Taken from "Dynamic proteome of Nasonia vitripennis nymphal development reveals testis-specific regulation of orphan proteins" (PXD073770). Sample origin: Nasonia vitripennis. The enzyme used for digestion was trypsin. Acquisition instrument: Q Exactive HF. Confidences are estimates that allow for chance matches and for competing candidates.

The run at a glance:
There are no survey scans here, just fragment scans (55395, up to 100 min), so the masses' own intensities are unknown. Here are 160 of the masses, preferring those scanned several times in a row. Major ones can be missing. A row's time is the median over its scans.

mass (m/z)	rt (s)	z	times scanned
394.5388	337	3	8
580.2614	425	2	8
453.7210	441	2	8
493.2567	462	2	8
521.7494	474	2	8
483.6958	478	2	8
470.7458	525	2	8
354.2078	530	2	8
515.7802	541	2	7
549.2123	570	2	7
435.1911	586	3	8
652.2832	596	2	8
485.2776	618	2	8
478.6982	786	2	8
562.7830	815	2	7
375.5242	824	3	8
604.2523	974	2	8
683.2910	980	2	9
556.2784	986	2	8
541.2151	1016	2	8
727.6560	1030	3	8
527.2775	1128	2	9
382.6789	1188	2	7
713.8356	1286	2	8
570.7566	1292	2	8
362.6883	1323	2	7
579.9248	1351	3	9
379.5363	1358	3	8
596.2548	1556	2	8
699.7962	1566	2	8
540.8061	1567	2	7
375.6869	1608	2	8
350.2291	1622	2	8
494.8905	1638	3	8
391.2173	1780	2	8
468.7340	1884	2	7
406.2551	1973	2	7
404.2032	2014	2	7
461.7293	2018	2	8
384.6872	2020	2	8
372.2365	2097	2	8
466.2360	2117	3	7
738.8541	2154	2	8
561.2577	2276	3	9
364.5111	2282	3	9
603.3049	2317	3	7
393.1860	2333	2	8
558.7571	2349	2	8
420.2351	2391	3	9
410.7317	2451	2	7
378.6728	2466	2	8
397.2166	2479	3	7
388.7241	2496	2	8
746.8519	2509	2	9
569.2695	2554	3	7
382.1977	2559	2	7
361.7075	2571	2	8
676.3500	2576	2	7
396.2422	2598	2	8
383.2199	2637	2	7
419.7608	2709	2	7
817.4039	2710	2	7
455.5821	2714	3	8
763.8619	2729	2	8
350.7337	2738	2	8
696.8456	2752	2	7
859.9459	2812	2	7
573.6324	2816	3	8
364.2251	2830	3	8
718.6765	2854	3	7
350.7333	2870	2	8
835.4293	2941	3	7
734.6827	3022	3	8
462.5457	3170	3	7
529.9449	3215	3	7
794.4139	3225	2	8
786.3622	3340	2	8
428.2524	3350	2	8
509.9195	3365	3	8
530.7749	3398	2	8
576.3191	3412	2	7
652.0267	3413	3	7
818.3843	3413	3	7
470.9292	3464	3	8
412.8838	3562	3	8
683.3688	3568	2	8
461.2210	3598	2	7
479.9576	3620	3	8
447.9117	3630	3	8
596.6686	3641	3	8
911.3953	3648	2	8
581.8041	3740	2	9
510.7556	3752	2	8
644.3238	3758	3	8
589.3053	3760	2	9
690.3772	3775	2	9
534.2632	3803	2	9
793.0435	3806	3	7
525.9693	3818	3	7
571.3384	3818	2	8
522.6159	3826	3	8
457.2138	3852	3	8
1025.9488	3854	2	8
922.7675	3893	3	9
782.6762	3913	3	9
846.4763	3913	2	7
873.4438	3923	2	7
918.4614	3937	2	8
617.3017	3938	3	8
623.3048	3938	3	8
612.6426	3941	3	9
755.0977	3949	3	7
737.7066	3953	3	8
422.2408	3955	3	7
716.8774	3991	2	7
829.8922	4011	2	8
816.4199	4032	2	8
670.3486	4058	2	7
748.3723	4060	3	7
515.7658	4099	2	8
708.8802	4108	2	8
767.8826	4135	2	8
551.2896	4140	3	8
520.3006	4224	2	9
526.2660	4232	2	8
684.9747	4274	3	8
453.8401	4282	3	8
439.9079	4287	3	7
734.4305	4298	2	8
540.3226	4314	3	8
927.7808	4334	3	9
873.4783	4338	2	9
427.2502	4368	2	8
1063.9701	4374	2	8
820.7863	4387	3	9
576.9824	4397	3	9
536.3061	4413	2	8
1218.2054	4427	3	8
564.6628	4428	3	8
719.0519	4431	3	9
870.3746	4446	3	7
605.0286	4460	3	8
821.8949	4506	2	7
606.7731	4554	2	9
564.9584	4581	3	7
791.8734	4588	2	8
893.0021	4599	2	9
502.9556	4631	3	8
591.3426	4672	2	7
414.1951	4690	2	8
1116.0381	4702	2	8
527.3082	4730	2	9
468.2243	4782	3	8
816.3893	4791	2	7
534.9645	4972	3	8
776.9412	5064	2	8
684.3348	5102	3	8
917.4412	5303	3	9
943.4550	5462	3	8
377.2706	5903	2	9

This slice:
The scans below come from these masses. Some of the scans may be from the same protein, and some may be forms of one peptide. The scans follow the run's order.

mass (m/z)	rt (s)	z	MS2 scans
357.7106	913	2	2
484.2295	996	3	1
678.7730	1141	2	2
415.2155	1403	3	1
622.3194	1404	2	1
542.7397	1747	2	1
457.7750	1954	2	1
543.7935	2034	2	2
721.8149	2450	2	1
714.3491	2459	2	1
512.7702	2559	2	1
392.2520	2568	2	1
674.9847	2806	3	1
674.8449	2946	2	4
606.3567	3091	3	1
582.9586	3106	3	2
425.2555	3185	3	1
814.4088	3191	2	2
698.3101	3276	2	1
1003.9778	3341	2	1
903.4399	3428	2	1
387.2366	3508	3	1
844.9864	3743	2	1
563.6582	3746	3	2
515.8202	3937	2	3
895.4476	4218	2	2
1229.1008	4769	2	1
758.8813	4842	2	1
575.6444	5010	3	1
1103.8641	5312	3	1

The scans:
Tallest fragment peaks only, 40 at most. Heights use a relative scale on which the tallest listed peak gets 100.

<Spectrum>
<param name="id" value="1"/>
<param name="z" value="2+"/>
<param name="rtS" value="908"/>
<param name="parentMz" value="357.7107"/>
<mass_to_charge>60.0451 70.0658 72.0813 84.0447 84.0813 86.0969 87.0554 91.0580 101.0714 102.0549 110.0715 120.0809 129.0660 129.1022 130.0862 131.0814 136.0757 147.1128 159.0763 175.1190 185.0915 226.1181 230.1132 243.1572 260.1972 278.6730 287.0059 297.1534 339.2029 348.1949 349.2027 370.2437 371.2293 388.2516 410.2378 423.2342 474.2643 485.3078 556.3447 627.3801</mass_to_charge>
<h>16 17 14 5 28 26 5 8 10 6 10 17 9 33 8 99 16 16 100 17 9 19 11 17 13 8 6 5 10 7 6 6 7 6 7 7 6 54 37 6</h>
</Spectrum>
Proposed sequence: SAAPQLK, probability 99%
Ions assigned:
  60.0451 a1
  70.0658 imm. P
  84.0447 imm. Q-NH3
  84.0813 imm. K-NH3
  86.0969 imm. L/I
  101.0714 imm. Q
  129.1022 y1-H2O
  130.0862 y1-NH3
  131.0814 a2
  147.1128 y1
  159.0763 b2
  226.1181 int. PQ
  230.1132 b3
  243.1572 y4^2
  260.1972 y2
  278.6730 y5^2
  297.1534 int. APQ
  339.2029 int. PQL
  370.2437 y3-H2O
  371.2293 y3-NH3
  388.2516 y3
  410.2378 int. APQL
  485.3078 y4
  556.3447 y5
  627.3801 y6

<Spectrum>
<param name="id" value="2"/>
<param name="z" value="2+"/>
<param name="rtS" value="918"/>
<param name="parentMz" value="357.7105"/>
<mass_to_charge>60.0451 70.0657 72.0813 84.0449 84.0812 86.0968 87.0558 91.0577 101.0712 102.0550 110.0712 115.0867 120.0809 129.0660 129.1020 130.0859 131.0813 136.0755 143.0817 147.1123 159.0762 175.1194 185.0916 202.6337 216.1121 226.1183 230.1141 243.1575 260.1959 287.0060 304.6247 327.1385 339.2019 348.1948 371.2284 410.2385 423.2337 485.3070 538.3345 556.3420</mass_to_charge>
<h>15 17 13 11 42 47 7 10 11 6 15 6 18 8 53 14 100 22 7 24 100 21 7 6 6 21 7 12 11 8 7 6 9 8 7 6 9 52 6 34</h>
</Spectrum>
The same precursor as scan 1 and at about the same time. Shared peaks include that scan's b2, b3, y1, y2, y4, y4^2 and y5.
Proposed sequence: SAAPQLK, probability 98%
Ions assigned:
  60.0451 a1
  70.0657 imm. P
  84.0449 imm. Q-NH3
  84.0812 imm. K-NH3
  86.0968 imm. L/I
  101.0712 imm. Q
  115.0867 int. AA-CO
  129.1020 y1-H2O
  130.0859 y1-NH3
  131.0813 a2
  143.0817 int. AA
  147.1123 y1
  159.0762 b2
  226.1183 int. PQ
  230.1141 b3
  243.1575 y4^2
  260.1959 y2
  339.2019 int. PQL
  371.2284 y3-NH3
  410.2385 int. APQL
  485.3070 y4
  556.3420 y5

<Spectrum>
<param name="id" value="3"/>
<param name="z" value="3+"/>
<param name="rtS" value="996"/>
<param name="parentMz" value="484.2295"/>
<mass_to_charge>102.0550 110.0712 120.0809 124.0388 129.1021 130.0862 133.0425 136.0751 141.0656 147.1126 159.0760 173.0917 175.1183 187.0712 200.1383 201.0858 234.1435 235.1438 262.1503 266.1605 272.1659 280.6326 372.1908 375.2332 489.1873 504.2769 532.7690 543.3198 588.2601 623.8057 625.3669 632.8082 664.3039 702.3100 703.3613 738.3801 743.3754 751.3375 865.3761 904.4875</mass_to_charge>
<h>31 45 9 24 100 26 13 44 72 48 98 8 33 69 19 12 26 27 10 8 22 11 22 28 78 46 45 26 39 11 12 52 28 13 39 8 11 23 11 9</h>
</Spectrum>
Proposed sequence: GEAEC[+57.0215]GHLIEAHK, probability 90%
Ions assigned:
  102.0550 imm. E
  110.0712 imm. H
  129.1021 y1-H2O
  130.0862 y1-NH3
  133.0425 imm. C(cam)
  147.1126 y1
  159.0760 a2
  187.0712 b2
  266.1605 y2-H2O
  532.7690 y9^2
  623.8057 y11-H2O^2
  632.8082 y11^2
Another precursor seems to contribute: RGC[+57.0215]DVNSC[+57.0215]EISR (3+, m/z 484.88): y1 175.1183, y2 262.1503, y3 375.2332, b4 489.1873, y4 504.2769, y5 664.3039, y6 751.3375

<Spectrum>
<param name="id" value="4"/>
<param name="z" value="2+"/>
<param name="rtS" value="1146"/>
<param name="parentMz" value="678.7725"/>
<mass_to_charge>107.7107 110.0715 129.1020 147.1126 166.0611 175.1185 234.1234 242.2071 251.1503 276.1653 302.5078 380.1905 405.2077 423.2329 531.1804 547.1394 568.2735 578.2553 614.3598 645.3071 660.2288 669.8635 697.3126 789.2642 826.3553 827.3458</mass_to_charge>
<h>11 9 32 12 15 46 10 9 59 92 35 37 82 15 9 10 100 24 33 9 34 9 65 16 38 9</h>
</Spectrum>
Proposed sequence: none found

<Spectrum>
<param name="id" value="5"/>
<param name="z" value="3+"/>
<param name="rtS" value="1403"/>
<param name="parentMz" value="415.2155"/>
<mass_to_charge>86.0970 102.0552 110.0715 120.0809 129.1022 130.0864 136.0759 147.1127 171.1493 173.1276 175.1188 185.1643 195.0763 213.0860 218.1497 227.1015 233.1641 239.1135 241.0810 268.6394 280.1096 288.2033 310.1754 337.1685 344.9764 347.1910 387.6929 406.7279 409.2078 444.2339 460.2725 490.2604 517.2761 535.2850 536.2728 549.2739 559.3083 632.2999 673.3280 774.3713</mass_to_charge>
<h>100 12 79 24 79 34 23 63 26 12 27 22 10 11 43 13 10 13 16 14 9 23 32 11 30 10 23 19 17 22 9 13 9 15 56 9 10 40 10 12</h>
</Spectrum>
Proposed sequence: QEVLTHPEYK, probability 99%
Ions assigned:
  86.0970 imm. L/I
  102.0552 imm. E
  110.0715 imm. H
  129.1022 y1-H2O
  130.0864 y1-NH3
  136.0759 imm. Y
  147.1127 y1
  227.1015 int. PE
  239.1135 int. TH
  241.0810 b2-NH3
  268.6394 y4^2
  310.1754 y2
  337.1685 y5^2
  387.6929 y6^2
  409.2078 parent-H2O^3
  444.2339 y7^2
  536.2728 y4
  673.3280 y5
  774.3713 y6

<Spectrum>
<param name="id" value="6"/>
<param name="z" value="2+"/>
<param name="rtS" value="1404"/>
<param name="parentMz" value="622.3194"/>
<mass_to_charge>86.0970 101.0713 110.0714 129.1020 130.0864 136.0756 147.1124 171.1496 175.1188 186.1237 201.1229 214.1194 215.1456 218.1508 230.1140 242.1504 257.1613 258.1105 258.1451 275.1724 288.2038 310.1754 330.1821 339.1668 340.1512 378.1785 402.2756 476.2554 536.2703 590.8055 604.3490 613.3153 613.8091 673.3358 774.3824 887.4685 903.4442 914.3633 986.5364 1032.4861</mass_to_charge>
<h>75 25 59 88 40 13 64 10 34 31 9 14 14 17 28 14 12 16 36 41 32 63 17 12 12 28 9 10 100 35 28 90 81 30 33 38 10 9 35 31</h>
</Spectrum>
Same neutral mass as scan 5, at another charge and at about the same time. The peaks in common include scan 5's y1, y2, y4, y5 and y6.
Proposed sequence: QEVLTHPEYK, probability 99%
Ions assigned:
  86.0970 imm. L/I
  101.0713 a1
  110.0714 imm. H
  129.1020 y1-H2O
  130.0864 y1-NH3
  136.0756 imm. Y
  147.1124 y1
  230.1140 a2
  258.1105 b2
  310.1754 y2
  339.1668 b3-H2O
  340.1512 b3-NH3
  536.2703 y4
  613.3153 parent-H2O^2
  613.8091 parent-NH3^2
  673.3358 y5
  774.3824 y6
  887.4685 y7
  986.5364 y8

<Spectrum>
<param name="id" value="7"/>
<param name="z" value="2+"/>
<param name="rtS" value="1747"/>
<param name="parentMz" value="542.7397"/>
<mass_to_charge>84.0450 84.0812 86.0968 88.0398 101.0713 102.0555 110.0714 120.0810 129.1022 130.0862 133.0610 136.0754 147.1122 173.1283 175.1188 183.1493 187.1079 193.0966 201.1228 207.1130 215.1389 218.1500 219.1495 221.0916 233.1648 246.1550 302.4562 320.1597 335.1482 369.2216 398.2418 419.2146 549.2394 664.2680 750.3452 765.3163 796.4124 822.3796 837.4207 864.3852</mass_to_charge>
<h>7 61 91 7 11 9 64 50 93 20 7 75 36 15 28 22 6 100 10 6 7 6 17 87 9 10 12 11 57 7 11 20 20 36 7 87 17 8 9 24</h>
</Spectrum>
Proposed sequence: GYVTDVDC[+57.0215]R, probability 99%
Ions assigned:
  88.0398 imm. D
  136.0754 imm. Y
  173.1283 int. VT-CO
  175.1188 y1
  193.0966 a2
  201.1228 int. VT
  221.0916 b2
  320.1597 b3
  335.1482 y2
  549.2394 y4
  664.2680 y5
  765.3163 y6
  864.3852 y7

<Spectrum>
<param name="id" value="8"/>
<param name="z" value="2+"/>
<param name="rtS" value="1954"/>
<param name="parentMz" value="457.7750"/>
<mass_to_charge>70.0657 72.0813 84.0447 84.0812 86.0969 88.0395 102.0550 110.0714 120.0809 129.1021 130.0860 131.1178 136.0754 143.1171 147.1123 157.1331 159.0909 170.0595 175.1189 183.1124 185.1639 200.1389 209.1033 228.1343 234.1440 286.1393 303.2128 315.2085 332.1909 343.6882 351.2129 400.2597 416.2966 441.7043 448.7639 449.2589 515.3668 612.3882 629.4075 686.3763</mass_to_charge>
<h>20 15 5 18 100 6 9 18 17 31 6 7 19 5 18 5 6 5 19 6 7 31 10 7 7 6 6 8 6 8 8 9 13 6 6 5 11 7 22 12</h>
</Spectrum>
Proposed sequence: DGLNVLKR, probability 99%
Ions assigned:
  72.0813 imm. V
  84.0812 imm. K-NH3
  86.0969 imm. L/I
  88.0395 a1
  175.1189 y1
  200.1389 int. LN-CO
  228.1343 int. LN
  286.1393 b3
  303.2128 y2
  315.2085 y5^2
  400.2597 y7^2
  416.2966 y3
  448.7639 parent-H2O^2
  449.2589 parent-NH3^2
  515.3668 y4
  629.4075 y5

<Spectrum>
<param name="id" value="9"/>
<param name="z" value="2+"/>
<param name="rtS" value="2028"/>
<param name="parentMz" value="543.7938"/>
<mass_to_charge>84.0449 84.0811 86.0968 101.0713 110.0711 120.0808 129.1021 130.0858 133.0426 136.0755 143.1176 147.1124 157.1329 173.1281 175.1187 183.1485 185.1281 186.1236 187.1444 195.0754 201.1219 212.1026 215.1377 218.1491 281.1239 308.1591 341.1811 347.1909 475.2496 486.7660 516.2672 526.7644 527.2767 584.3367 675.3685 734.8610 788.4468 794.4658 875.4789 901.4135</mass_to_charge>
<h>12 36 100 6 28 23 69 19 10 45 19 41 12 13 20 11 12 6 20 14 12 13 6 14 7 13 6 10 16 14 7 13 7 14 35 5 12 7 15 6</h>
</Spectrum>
Proposed sequence: NPSISLQEAK, probability 99%
Ions assigned:
  84.0449 imm. E-H2O
  84.0811 imm. K-NH3
  86.0968 imm. L/I
  101.0713 imm. Q
  129.1021 y1-H2O
  130.0858 y1-NH3
  147.1124 y1
  195.0754 b2-NH3
  201.1219 y2-NH3
  212.1026 b2
  218.1491 y2
  281.1239 b3-H2O
  347.1909 y3
  475.2496 y4
  486.7660 y9^2
  675.3685 y6
  788.4468 y7
  875.4789 y8

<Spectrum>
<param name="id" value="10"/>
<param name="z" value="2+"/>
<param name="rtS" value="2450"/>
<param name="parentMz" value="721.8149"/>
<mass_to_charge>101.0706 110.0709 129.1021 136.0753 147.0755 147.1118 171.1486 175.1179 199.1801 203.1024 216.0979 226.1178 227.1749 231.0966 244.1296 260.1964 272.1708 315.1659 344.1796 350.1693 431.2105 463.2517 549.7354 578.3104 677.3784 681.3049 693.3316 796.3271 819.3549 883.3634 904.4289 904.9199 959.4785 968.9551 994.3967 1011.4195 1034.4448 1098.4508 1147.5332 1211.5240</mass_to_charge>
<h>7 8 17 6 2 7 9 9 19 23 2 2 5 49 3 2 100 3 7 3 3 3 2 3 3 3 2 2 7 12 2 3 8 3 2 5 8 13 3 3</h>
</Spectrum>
Proposed sequence: unassigned
Some peaks fit a peptide that may have been co-isolated: TELSQSDM[+15.9949]FDPR (2+, m/z 721.31): y1 175.1179, b2 231.0966, y2 272.1708, b3 344.1796, b4 431.2105, y5 681.3049, y6 796.3271, y7 883.3634, y8 1011.4195, y9 1098.4508

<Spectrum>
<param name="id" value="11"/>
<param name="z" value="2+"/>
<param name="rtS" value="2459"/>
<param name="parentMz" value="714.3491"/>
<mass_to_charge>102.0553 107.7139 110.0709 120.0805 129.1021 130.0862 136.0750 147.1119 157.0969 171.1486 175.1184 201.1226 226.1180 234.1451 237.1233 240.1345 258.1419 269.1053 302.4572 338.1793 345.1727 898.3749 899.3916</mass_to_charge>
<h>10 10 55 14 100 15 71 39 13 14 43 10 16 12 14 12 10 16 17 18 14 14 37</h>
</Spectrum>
Proposed sequence: unidentified

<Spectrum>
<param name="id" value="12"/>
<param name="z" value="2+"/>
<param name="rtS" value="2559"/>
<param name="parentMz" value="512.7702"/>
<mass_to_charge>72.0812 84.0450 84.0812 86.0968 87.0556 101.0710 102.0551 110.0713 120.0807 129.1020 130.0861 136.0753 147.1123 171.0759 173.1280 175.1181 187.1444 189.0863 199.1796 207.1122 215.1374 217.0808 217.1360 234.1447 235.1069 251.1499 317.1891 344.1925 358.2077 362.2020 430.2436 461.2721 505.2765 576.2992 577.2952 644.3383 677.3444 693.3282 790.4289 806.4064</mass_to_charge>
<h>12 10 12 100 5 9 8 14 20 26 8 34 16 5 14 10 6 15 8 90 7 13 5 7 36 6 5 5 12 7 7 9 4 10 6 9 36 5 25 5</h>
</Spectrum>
Proposed sequence: SFITDVQSK, probability 99%
Ions assigned:
  72.0812 imm. V
  84.0450 imm. Q-NH3
  84.0812 imm. K-NH3
  86.0968 imm. L/I
  101.0710 imm. Q
  120.0807 imm. F
  129.1020 y1-H2O
  130.0861 y1-NH3
  147.1123 y1
  187.1444 int. IT-CO
  189.0863 int. TD-CO
  207.1122 a2
  215.1374 int. IT
  217.0808 int. TD
  234.1447 y2
  235.1069 b2
  344.1925 y3-H2O
  362.2020 y3
  461.2721 y4
  576.2992 y5
  677.3444 y6
  790.4289 y7

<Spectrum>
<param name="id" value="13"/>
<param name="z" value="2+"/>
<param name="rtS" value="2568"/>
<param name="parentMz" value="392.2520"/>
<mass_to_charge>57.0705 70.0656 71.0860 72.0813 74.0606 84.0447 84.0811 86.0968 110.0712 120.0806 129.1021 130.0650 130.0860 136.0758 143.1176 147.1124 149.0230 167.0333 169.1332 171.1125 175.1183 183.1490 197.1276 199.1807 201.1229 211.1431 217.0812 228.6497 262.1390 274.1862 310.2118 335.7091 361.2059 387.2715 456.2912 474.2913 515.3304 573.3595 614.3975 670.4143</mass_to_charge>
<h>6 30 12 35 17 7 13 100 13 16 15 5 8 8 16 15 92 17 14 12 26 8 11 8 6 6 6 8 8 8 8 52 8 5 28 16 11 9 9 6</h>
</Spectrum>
Proposed sequence: LPVLVDK, probability 99%
Ions assigned:
  70.0656 imm. P
  72.0813 imm. V
  84.0811 imm. K-NH3
  86.0968 imm. L/I
  129.1021 y1-H2O
  130.0860 y1-NH3
  147.1124 y1
  169.1332 int. PV-CO
  183.1490 a2
  197.1276 int. PV
  211.1431 b2
  262.1390 y2
  310.2118 b3
  335.7091 y6^2
  361.2059 y3
  474.2913 y4
  573.3595 y5
  670.4143 y6

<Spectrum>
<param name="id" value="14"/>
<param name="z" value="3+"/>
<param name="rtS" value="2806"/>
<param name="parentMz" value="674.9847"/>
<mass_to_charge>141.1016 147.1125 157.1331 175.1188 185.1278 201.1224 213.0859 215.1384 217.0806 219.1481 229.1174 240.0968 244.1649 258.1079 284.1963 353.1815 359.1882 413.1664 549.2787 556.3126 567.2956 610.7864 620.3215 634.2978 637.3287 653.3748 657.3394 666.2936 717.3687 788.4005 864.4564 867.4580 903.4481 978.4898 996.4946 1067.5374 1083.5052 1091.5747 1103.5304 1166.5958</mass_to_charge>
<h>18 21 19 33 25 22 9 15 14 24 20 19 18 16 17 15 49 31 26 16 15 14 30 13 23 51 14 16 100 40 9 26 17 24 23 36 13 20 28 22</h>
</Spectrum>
Proposed sequence: EIQSYTTPAEDAPAGVM[+15.9949]AR, probability 85%
Ions assigned:
  175.1188 y1
  215.1384 a2
  353.1815 b3-H2O
  359.1882 y7^2
  413.1664 int. PAED
  549.2787 y5
  620.3215 y6
  653.3748 y7-CH4SO
  717.3687 y7
  788.4005 y8
  903.4481 y9
  1103.5304 y11

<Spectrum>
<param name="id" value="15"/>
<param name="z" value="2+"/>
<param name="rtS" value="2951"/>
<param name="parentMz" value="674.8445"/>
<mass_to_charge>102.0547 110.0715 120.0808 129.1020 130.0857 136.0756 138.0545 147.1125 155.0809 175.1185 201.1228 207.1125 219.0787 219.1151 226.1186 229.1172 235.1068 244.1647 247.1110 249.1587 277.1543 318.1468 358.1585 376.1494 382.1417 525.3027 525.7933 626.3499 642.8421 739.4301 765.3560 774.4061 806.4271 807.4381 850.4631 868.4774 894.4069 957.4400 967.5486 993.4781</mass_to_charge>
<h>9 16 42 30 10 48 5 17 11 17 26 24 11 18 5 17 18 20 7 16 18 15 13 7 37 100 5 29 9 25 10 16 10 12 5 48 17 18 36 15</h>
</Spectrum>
Proposed sequence: YAM[+15.9949]VELTPPSPK, probability 99%
Ions assigned:
  102.0547 imm. E
  129.1020 y1-H2O
  130.0857 y1-NH3
  136.0756 imm. Y
  147.1125 y1
  201.1228 int. VE-CO
  207.1125 a2
  219.0787 int. AM[+15.9949]
  219.1151 int. M[+15.9949]V-CO
  229.1172 int. VE
  235.1068 b2
  244.1647 y2
  247.1110 int. M[+15.9949]V
  318.1468 b3-CH4SO
  382.1417 b3
  525.3027 y5
  626.3499 y6
  642.8421 parent-CH4SO^2
  739.4301 y7
  850.4631 y8-H2O
  868.4774 y8
  967.5486 y9

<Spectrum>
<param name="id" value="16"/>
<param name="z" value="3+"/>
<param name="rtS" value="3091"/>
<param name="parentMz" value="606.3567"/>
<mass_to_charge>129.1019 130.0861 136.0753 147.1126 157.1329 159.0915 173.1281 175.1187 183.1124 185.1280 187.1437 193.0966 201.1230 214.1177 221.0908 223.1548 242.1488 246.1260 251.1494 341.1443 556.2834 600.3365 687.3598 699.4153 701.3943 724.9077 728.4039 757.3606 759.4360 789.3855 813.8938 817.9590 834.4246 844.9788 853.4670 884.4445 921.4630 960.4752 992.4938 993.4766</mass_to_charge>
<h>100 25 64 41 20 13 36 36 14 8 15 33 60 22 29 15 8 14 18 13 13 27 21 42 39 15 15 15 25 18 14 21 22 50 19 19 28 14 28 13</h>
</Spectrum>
Proposed sequence: KGAILITRPELETTFK, probability 60%
Ions assigned:
  129.1019 y1-H2O
  130.0861 y1-NH3
  147.1126 y1
  844.9788 y15^2

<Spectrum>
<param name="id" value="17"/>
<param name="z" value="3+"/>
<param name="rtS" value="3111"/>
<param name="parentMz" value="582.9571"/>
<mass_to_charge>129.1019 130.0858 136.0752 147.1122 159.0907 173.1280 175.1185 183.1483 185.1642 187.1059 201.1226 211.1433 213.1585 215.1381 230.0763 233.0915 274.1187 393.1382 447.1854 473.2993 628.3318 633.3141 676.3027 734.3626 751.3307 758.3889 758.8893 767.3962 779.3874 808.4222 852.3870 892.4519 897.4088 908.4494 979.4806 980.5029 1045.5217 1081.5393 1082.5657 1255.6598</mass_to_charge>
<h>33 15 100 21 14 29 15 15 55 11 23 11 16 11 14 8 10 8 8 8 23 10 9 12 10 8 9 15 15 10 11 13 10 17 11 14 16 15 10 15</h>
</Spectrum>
Proposed sequence: YNDVPLTYDKDIYK, probability 90%
Ions assigned:
  129.1019 y1-H2O
  130.0858 y1-NH3
  136.0752 imm. Y
  147.1122 y1
  393.1382 b3
  628.3318 y10^2
  1045.5217 y8
  1255.6598 y10

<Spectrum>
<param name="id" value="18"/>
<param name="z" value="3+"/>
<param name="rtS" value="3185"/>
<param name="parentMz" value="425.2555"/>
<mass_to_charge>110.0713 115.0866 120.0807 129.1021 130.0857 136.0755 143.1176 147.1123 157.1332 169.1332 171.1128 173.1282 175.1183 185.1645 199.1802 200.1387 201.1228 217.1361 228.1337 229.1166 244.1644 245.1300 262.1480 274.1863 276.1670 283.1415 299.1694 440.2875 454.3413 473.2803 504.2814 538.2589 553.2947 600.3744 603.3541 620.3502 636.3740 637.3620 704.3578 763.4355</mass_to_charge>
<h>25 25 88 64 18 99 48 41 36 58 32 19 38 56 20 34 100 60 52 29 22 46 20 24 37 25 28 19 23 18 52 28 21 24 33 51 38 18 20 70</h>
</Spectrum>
Proposed sequence: VAINLPIYKDK, probability 90%
Ions assigned:
  129.1021 y1-H2O
  130.0857 y1-NH3
  136.0755 imm. Y
  143.1176 a2
  147.1123 y1
  171.1128 b2
  299.1694 int. AIN
  553.2947 y4
  763.4355 y6

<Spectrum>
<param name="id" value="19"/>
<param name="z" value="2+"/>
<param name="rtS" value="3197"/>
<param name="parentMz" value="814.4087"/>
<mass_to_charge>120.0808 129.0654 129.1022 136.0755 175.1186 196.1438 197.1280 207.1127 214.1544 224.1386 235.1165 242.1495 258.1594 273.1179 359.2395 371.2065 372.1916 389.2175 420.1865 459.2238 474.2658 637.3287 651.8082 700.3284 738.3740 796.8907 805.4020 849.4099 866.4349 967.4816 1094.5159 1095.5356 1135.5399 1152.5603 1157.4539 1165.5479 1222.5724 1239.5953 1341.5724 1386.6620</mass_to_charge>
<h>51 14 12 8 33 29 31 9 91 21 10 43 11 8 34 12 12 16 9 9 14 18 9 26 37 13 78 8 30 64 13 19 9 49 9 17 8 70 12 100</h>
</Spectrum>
Proposed sequence: QIFSGQTQTYDAIR, probability 99%
Ions assigned:
  120.0808 imm. F
  136.0755 imm. Y
  175.1186 y1
  214.1544 a2
  224.1386 b2-H2O
  242.1495 b2
  273.1179 int. SGQ
  359.2395 y3
  371.2065 b3-H2O
  372.1916 b3-NH3
  389.2175 b3
  420.1865 int. FSGQ
  459.2238 b4-NH3
  474.2658 y4
  637.3287 y5
  738.3740 y6
  805.4020 parent-H2O^2
  849.4099 y7-NH3
  866.4349 y7
  967.4816 y8
  1095.5356 y9
  1135.5399 y10-NH3
  1152.5603 y10
  1222.5724 y11-NH3
  1239.5953 y11
  1386.6620 y12

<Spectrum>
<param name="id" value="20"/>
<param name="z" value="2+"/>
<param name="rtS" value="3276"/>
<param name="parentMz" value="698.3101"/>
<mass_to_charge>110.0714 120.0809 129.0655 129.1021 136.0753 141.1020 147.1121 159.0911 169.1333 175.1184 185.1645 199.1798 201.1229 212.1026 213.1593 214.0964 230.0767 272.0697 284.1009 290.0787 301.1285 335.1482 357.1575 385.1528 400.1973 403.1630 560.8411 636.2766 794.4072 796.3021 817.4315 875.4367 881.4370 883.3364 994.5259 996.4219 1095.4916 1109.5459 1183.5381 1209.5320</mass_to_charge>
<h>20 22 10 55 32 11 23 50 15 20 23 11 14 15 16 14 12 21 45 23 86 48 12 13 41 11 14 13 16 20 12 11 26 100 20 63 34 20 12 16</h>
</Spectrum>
Proposed sequence: WNVISC[+57.0215]SVDC[+57.0215]R, probability 99%
Ions assigned:
  159.0911 imm. W
  175.1184 y1
  185.1645 int. VI-CO
  201.1229 int. IS
  213.1593 int. VI
  284.1009 b2-NH3
  301.1285 b2
  335.1482 y2
  400.1973 b3
  636.2766 y5
  796.3021 y6
  883.3364 y7
  996.4219 y8
  1095.4916 y9
  1209.5320 y10

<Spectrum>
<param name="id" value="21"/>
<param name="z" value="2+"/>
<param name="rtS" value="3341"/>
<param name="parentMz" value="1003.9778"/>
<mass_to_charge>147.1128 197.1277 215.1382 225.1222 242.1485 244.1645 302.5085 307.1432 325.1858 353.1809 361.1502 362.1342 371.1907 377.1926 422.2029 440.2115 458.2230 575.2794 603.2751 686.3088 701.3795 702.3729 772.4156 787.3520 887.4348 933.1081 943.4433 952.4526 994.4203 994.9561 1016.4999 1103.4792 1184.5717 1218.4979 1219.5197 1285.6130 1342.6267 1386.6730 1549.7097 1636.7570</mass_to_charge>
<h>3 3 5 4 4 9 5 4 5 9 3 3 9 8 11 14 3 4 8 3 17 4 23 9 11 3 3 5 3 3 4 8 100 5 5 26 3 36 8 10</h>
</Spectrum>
Proposed sequence: EIQSYTTPAEDAPAGVMAR, probability 99%
Ions assigned:
  215.1382 a2
  225.1222 b2-H2O
  242.1485 int. IQ
  325.1858 int. PAGV
  353.1809 b3-H2O
  371.1907 b3
  377.1926 y3
  440.2115 b4-H2O
  458.2230 b4
  603.2751 b5-H2O
  701.3795 y7
  772.4156 y8
  887.4348 y9
  994.9561 parent-H2O^2
  1016.4999 y10
  1103.4792 b10-NH3
  1184.5717 y12
  1218.4979 b11-NH3
  1285.6130 y13
  1386.6730 y14
  1549.7097 y15
  1636.7570 y16

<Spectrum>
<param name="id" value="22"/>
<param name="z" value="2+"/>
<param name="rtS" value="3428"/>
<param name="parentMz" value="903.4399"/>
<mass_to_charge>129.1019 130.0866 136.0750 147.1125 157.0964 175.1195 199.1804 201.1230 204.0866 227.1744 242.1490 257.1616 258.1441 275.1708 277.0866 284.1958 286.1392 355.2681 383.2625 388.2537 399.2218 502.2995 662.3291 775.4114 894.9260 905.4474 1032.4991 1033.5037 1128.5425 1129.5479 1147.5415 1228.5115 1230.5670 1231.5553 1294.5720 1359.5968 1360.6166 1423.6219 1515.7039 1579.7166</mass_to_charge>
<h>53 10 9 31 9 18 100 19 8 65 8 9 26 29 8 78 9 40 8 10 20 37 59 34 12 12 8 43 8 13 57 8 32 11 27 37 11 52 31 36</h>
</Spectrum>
Proposed sequence: IIGVEM[+15.9949]NEELC[+57.0215]NLQK, probability 99%
Ions assigned:
  129.1019 y1-H2O
  130.0866 y1-NH3
  147.1125 y1
  157.0964 int. GV
  199.1804 a2
  227.1744 b2
  242.1490 int. LQ
  257.1616 y2-H2O
  258.1441 y2-NH3
  275.1708 y2
  277.0866 int. EM[+15.9949]
  284.1958 b3
  286.1392 int. GVE
  355.2681 a4
  383.2625 b4
  388.2537 y3
  399.2218 int. IGVE
  502.2995 y4
  662.3291 y5
  775.4114 y6
  894.9260 parent-NH3^2
  1033.5037 y8
  1147.5415 y9
  1294.5720 y10
  1423.6219 y11
  1515.7039 y13-CH4SO
  1579.7166 y13

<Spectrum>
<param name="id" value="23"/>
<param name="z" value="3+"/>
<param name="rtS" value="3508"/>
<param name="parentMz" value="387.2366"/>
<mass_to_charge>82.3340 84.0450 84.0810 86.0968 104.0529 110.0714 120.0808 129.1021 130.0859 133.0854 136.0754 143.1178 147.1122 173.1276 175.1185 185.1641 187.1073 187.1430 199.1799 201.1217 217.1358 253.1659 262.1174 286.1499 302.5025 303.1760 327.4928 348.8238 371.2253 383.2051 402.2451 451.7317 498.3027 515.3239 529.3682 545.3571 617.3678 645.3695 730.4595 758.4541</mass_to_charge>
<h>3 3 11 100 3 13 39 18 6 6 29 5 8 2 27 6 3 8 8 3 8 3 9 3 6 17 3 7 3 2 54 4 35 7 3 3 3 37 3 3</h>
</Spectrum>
Proposed sequence: IRIDFIVQR, probability 99%
Ions assigned:
  84.0450 imm. Q-NH3
  86.0968 imm. L/I
  120.0808 imm. F
  175.1185 y1
  253.1659 b2-NH3
  286.1499 y2-NH3
  303.1760 y2
  402.2451 y3
  498.3027 b4
  515.3239 y4
  645.3695 b5
  730.4595 a6
  758.4541 b6

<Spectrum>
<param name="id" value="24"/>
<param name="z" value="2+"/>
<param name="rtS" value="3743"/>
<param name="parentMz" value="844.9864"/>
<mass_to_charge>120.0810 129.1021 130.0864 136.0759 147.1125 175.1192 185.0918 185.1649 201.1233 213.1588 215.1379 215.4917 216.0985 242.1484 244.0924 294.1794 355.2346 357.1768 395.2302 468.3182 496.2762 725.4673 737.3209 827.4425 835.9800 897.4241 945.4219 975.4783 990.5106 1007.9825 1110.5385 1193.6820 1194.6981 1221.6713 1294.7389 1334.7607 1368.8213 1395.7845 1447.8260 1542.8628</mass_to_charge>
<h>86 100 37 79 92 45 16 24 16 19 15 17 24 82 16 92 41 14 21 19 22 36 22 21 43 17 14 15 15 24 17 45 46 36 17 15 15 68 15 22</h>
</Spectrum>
Proposed sequence: GAILITRPELETTFK, probability 99%
Ions assigned:
  120.0810 imm. F
  129.1021 y1-H2O
  130.0864 y1-NH3
  147.1125 y1
  215.1379 int. IT
  242.1484 b3
  294.1794 y2
  355.2346 b4
  395.2302 y3
  468.3182 b5
  496.2762 y4
  725.4673 b7
  835.9800 parent-H2O^2
  1193.6820 b11
  1294.7389 b12
  1395.7845 b13
  1447.8260 y12
  1542.8628 b14

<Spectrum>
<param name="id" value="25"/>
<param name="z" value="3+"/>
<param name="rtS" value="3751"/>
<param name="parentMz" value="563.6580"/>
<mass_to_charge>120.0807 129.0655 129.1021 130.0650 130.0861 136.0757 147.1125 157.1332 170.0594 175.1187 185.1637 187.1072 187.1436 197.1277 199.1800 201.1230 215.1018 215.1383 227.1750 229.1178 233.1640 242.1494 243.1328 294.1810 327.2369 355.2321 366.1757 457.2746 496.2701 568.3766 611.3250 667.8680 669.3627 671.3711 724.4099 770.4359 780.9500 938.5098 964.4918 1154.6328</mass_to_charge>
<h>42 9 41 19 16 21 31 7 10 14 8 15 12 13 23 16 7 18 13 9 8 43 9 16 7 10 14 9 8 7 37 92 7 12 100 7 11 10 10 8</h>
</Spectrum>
Same neutral mass as scan 24, at another charge and at about the same time. The peaks in common include scan 24's b3, b4, y1, y2 and y4.
Proposed sequence: GAILITRPELETTFK, probability 99%
Ions assigned:
  120.0807 imm. F
  129.0655 b2
  129.1021 y1-H2O
  130.0861 y1-NH3
  147.1125 y1
  187.1436 int. IT-CO
  197.1277 int. IT-H2O
  199.1800 int. IL-CO
  215.1383 int. IT
  227.1750 int. IL
  242.1494 b3
  243.1328 int. EL
  294.1810 y2
  327.2369 a4
  355.2321 b4
  496.2701 y4
  611.3250 y10^2
  667.8680 y11^2
  724.4099 y12^2
  780.9500 y13^2
  964.4918 y8

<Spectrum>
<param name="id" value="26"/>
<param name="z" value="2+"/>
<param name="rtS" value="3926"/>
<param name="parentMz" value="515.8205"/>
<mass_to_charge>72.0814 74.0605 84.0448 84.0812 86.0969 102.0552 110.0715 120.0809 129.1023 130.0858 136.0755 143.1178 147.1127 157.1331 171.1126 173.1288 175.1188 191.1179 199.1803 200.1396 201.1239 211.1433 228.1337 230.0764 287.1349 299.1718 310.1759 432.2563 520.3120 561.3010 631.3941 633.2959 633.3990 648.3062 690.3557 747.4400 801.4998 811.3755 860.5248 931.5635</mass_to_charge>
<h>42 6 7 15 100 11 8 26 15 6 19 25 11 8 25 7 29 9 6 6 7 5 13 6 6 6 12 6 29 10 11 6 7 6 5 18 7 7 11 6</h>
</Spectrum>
Against scan 18, this peptide measures about 243.12 Da lighter. The peaks in common include scan 18's b2 and y1. Shifted by that mass: scan 18's y4 to 310.1759 (y2 here), y6 to 520.3120 (y4 here).
Proposed sequence: VAINLPIYK, probability 99%
Ions assigned:
  72.0814 imm. V
  84.0812 imm. K-NH3
  86.0969 imm. L/I
  129.1023 y1-H2O
  130.0858 y1-NH3
  136.0755 imm. Y
  143.1178 a2
  147.1127 y1
  171.1126 b2
  200.1396 int. IN-CO
  211.1433 int. LP
  228.1337 int. IN
  299.1718 int. AIN
  310.1759 y2
  520.3120 y4
  633.3990 y5
  747.4400 y6
  860.5248 y7
  931.5635 y8

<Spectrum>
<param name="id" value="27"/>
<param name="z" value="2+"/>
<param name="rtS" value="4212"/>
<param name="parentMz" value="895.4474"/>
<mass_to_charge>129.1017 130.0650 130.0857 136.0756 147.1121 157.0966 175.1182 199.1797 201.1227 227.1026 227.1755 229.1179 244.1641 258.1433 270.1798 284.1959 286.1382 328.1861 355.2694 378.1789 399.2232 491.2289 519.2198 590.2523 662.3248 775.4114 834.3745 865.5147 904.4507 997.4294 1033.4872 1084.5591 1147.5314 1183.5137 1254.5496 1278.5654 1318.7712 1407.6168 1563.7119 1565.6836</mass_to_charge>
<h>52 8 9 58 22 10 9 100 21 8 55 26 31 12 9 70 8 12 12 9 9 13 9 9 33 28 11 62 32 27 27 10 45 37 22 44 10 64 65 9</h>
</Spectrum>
Against scan 22, this peptide measures about 15.98 Da lighter. Recurring here: scan 22's b2, b3, y1, y5, y6, y8 and y9. Moved by the same mass: that scan's y10 to 1278.5654, y11 to 1407.6168, y13 to 1563.7119.
Proposed sequence: IIGVEMNEELC[+57.0215]NLQK, probability 99%
Ions assigned:
  129.1017 y1-H2O
  130.0857 y1-NH3
  147.1121 y1
  157.0966 int. GV
  199.1797 a2
  201.1227 int. VE-CO
  227.1755 b2
  229.1179 int. VE
  258.1433 y2-NH3
  270.1798 int. IGV
  284.1959 b3
  286.1382 int. GVE
  399.2232 int. IGVE
  662.3248 y5
  775.4114 y6
  904.4507 y7
  1033.4872 y8
  1147.5314 y9
  1278.5654 y10
  1407.6168 y11
  1563.7119 y13

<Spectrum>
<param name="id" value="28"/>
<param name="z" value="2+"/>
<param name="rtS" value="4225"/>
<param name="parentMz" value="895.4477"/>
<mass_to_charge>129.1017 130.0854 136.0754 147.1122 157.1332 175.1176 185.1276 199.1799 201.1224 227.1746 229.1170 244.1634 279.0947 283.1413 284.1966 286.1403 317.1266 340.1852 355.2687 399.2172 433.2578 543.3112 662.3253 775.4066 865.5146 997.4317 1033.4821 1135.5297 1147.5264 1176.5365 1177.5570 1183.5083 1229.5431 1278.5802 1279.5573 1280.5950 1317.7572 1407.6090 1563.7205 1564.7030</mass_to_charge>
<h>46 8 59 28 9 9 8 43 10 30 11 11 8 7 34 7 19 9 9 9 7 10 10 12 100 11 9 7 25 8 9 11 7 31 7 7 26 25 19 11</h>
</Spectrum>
Same precursor as scan 27 and at about the same time. Recurring here: that scan's y1, y5, y6, y8, y9, y10, y11 and y13.
Proposed sequence: IIGVEMNEELC[+57.0215]NLQK, probability 99%
Ions assigned:
  129.1017 y1-H2O
  130.0854 y1-NH3
  147.1122 y1
  199.1799 a2
  227.1746 b2
  284.1966 b3
  286.1403 int. GVE
  662.3253 y5
  775.4066 y6
  1033.4821 y8
  1147.5264 y9
  1278.5802 y10
  1407.6090 y11
  1563.7205 y13

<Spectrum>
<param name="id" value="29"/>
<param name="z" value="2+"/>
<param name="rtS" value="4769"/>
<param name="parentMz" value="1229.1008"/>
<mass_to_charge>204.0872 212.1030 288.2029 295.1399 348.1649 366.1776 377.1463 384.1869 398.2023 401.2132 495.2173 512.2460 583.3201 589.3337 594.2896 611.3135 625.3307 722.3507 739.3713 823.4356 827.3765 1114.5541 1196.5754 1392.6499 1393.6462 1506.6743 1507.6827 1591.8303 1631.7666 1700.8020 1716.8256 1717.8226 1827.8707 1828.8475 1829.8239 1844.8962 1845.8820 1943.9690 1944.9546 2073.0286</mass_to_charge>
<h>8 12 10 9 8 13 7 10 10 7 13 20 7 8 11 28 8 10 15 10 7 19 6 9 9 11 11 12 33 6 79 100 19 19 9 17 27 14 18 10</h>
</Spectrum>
Proposed sequence: NPTAQVQPLNYDYQSFTAEIR at M+2, probability 95%
Ions assigned:
  212.1030 b2
  288.2029 y2
  295.1399 b3-H2O
  366.1776 b4-H2O
  384.1869 b4
  398.2023 int. PTAQ
  495.2173 b5-NH3
  512.2460 b5
  583.3201 a6
  589.3337 y5
  594.2896 b6-NH3
  611.3135 b6
  625.3307 int. PTAQVQ
  722.3507 b7-NH3
  739.3713 b7
  823.4356 y7
  1114.5541 y9
  1392.6499 y11
  1393.6462 y11 M+1
  1506.6743 y12
  1507.6827 y12 M+1
  1716.8256 y14
  1717.8226 y14 M+1
  1827.8707 y15-NH3
  1844.8962 y15
  1943.9690 y16

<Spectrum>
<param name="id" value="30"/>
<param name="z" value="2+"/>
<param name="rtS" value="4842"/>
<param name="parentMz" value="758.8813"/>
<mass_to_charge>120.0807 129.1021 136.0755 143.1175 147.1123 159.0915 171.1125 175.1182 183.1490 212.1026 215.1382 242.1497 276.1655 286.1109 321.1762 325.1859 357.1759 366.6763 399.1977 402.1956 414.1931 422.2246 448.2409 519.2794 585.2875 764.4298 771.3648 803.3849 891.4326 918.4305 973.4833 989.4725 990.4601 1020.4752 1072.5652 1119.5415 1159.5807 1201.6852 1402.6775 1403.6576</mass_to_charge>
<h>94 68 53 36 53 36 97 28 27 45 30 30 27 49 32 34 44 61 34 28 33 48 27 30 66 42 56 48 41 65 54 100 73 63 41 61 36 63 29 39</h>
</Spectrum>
Proposed sequence: IGADGLAFWYTSSK at M+1, probability 99%
Ions assigned:
  120.0807 imm. F
  129.1021 y1-H2O
  136.0755 imm. Y
  143.1175 a2
  147.1123 y1
  159.0915 imm. W
  171.1125 b2
  242.1497 b3
  321.1762 y3
  357.1759 b4
  414.1931 b5
  422.2246 y4
  585.2875 y5
  771.3648 y6
  918.4305 y7
  989.4725 y8
  1159.5807 y10

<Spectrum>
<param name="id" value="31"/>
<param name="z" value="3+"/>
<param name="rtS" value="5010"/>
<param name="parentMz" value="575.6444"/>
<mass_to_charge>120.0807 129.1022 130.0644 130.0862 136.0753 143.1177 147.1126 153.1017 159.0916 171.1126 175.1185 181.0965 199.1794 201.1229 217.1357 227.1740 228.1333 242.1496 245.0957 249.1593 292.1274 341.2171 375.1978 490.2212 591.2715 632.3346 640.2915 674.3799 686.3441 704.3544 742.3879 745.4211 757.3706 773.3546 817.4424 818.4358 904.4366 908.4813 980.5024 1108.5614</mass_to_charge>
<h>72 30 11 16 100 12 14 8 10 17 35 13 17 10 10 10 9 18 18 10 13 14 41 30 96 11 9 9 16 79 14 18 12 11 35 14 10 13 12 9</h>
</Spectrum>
Proposed sequence: LGAVLYGAYLLTDAER, probability 99%
Ions assigned:
  136.0753 imm. Y
  143.1177 a2
  153.1017 b2-H2O
  171.1126 b2
  175.1185 y1
  199.1794 int. LL-CO
  227.1740 int. LL
  228.1333 int. GAV
  242.1496 b3
  292.1274 int. YGA
  341.2171 b4
  375.1978 y3
  490.2212 y4
  591.2715 y5
  674.3799 b7
  686.3441 y6-H2O
  704.3544 y6
  742.3879 y13^2
  745.4211 b8
  817.4424 y7
  908.4813 b9
  980.5024 y8
  1108.5614 y10

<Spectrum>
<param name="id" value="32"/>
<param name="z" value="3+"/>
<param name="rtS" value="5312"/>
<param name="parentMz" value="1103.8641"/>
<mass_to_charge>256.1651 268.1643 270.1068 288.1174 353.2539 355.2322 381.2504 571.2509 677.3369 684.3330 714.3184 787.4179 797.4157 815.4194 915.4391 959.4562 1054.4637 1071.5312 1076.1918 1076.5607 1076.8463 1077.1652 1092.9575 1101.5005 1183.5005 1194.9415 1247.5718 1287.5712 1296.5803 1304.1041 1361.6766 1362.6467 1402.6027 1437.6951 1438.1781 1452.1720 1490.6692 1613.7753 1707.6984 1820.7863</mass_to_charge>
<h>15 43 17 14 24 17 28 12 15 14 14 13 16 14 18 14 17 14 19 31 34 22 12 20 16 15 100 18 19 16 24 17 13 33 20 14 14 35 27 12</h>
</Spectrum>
Proposed sequence: EGTFPGLIPLVNSYLSSMDADADTHC[+57.0215]TIQR at M+1, probability 90%
Ions assigned:
  268.1643 int. PGL
  270.1068 b3-H2O
  288.1174 b3
  381.2504 int. PGLI
  571.2509 b6-H2O
  677.3369 y5
  684.3330 b7-H2O
  797.4157 b8-H2O
  815.4194 b8
  915.4391 y7
  1092.9575 y19^2
  1101.5005 y9
  1247.5718 y22^2
  1287.5712 y11
  1304.1041 y23^2
  1402.6027 y12
  1437.6951 y26^2
  1707.6984 y15
  1820.7863 y16

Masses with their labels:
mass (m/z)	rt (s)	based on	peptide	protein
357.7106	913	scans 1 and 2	SAAPQLK	ATP synthase subunit g (A0A7M6UFT7)
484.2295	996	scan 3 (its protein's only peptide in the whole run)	GEAEC[+57.0215]GHLIEAHK	Cytochrome c oxidase copper chaperone (A0A7M7GB65) (rests on one peptide)
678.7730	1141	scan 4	unassigned	-
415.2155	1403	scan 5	QEVLTHPEYK	Glutamate--cysteine ligase (A0A7M7G6R7)
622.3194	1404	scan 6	QEVLTHPEYK	Glutamate--cysteine ligase (A0A7M7G6R7)
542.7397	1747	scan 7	GYVTDVDC[+57.0215]R	Glutamate--cysteine ligase (A0A7M7G6R7)
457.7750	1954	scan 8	DGLNVLKR	L-type lectin-like domain-containing protein (A0A7M7QLK1)
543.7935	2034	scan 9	NPSISLQEAK	Uncharacterized protein (A0A7M7J117)
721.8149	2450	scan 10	unassigned	-
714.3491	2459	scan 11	unassigned	-
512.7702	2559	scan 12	SFITDVQSK	L-type lectin-like domain-containing protein (A0A7M7QLK1)
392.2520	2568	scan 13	LPVLVDK	Uncharacterized protein (A0A7M7J117)
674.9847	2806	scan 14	EIQSYTTPAEDAPAGVM[+15.9949]AR	Rho GDP-dissociation inhibitor 3 (A0A7M7QLM3)
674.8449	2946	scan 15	YAM[+15.9949]VELTPPSPK	ATP synthase subunit g (A0A7M6UFT7)
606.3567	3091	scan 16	KGAILITRPELETTFK (uncertain)	Uncharacterized protein (A0A7M7J117), if the peptide is right
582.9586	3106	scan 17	YNDVPLTYDKDIYK	Glutamate--cysteine ligase (A0A7M7G6R7)
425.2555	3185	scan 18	VAINLPIYKDK	Glutamate--cysteine ligase (A0A7M7G6R7)
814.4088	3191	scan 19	QIFSGQTQTYDAIR	L-type lectin-like domain-containing protein (A0A7M7QLK1)
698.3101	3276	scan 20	WNVISC[+57.0215]SVDC[+57.0215]R	Glutamate--cysteine ligase (A0A7M7G6R7)
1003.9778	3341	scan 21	EIQSYTTPAEDAPAGVMAR	Rho GDP-dissociation inhibitor 3 (A0A7M7QLM3)
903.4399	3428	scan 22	IIGVEM[+15.9949]NEELC[+57.0215]NLQK	Uncharacterized protein (A0A7M7J117)
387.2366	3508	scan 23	IRIDFIVQR	Rho GDP-dissociation inhibitor 3 (A0A7M7QLM3)
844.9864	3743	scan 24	GAILITRPELETTFK	Uncharacterized protein (A0A7M7J117)
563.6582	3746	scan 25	GAILITRPELETTFK	Uncharacterized protein (A0A7M7J117)
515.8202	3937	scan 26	VAINLPIYK	Glutamate--cysteine ligase (A0A7M7G6R7)
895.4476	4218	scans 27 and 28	IIGVEMNEELC[+57.0215]NLQK	Uncharacterized protein (A0A7M7J117)
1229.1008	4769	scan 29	NPTAQVQPLNYDYQSFTAEIR at M+2	L-type lectin-like domain-containing protein (A0A7M7QLK1)
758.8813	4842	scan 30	IGADGLAFWYTSSK at M+1	L-type lectin-like domain-containing protein (A0A7M7QLK1)
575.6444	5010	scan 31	LGAVLYGAYLLTDAER	Uncharacterized protein (A0A7M7J117)
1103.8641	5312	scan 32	EGTFPGLIPLVNSYLSSMDADADTHC[+57.0215]TIQR at M+1	Glutamate--cysteine ligase (A0A7M7G6R7)

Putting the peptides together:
- Scans 1, 2 and 15: 2 peptides of ATP synthase subunit g (100121208, A0A7M6UFT7). These scans cover residues 18-24 and 29-40 of its 99 residues.
- Scans 5, 6, 7, 17, 18, 20, 26 and 32: 7 peptides of Glutamate--cysteine ligase (100121797, A0A7M7G6R7). These scans cover residues 201-211, 291-310, 346-359, 519-548 and 570-579 of its 636 residues.
- Scans 8, 12, 19, 29 and 30: 5 peptides of L-type lectin-like domain-containing protein (A0A7M7QLK1). These scans cover residues 104-117, 321-334, 403-411 and 422-450 of its 505 residues.
- Scans 9, 13, 22, 24, 25, 27, 28 and 31: 5 peptides of Uncharacterized protein (A0A7M7J117). These scans cover residues 5-14, 170-176, 185-215 and 276-290 of its 344 residues. Scan 16 may belong here too.
- Scans 14, 21 and 23: 2 peptides of Rho GDP-dissociation inhibitor 3 (A0A7M7QLM3). These scans cover residues 110-118 and 155-173 of its 205 residues.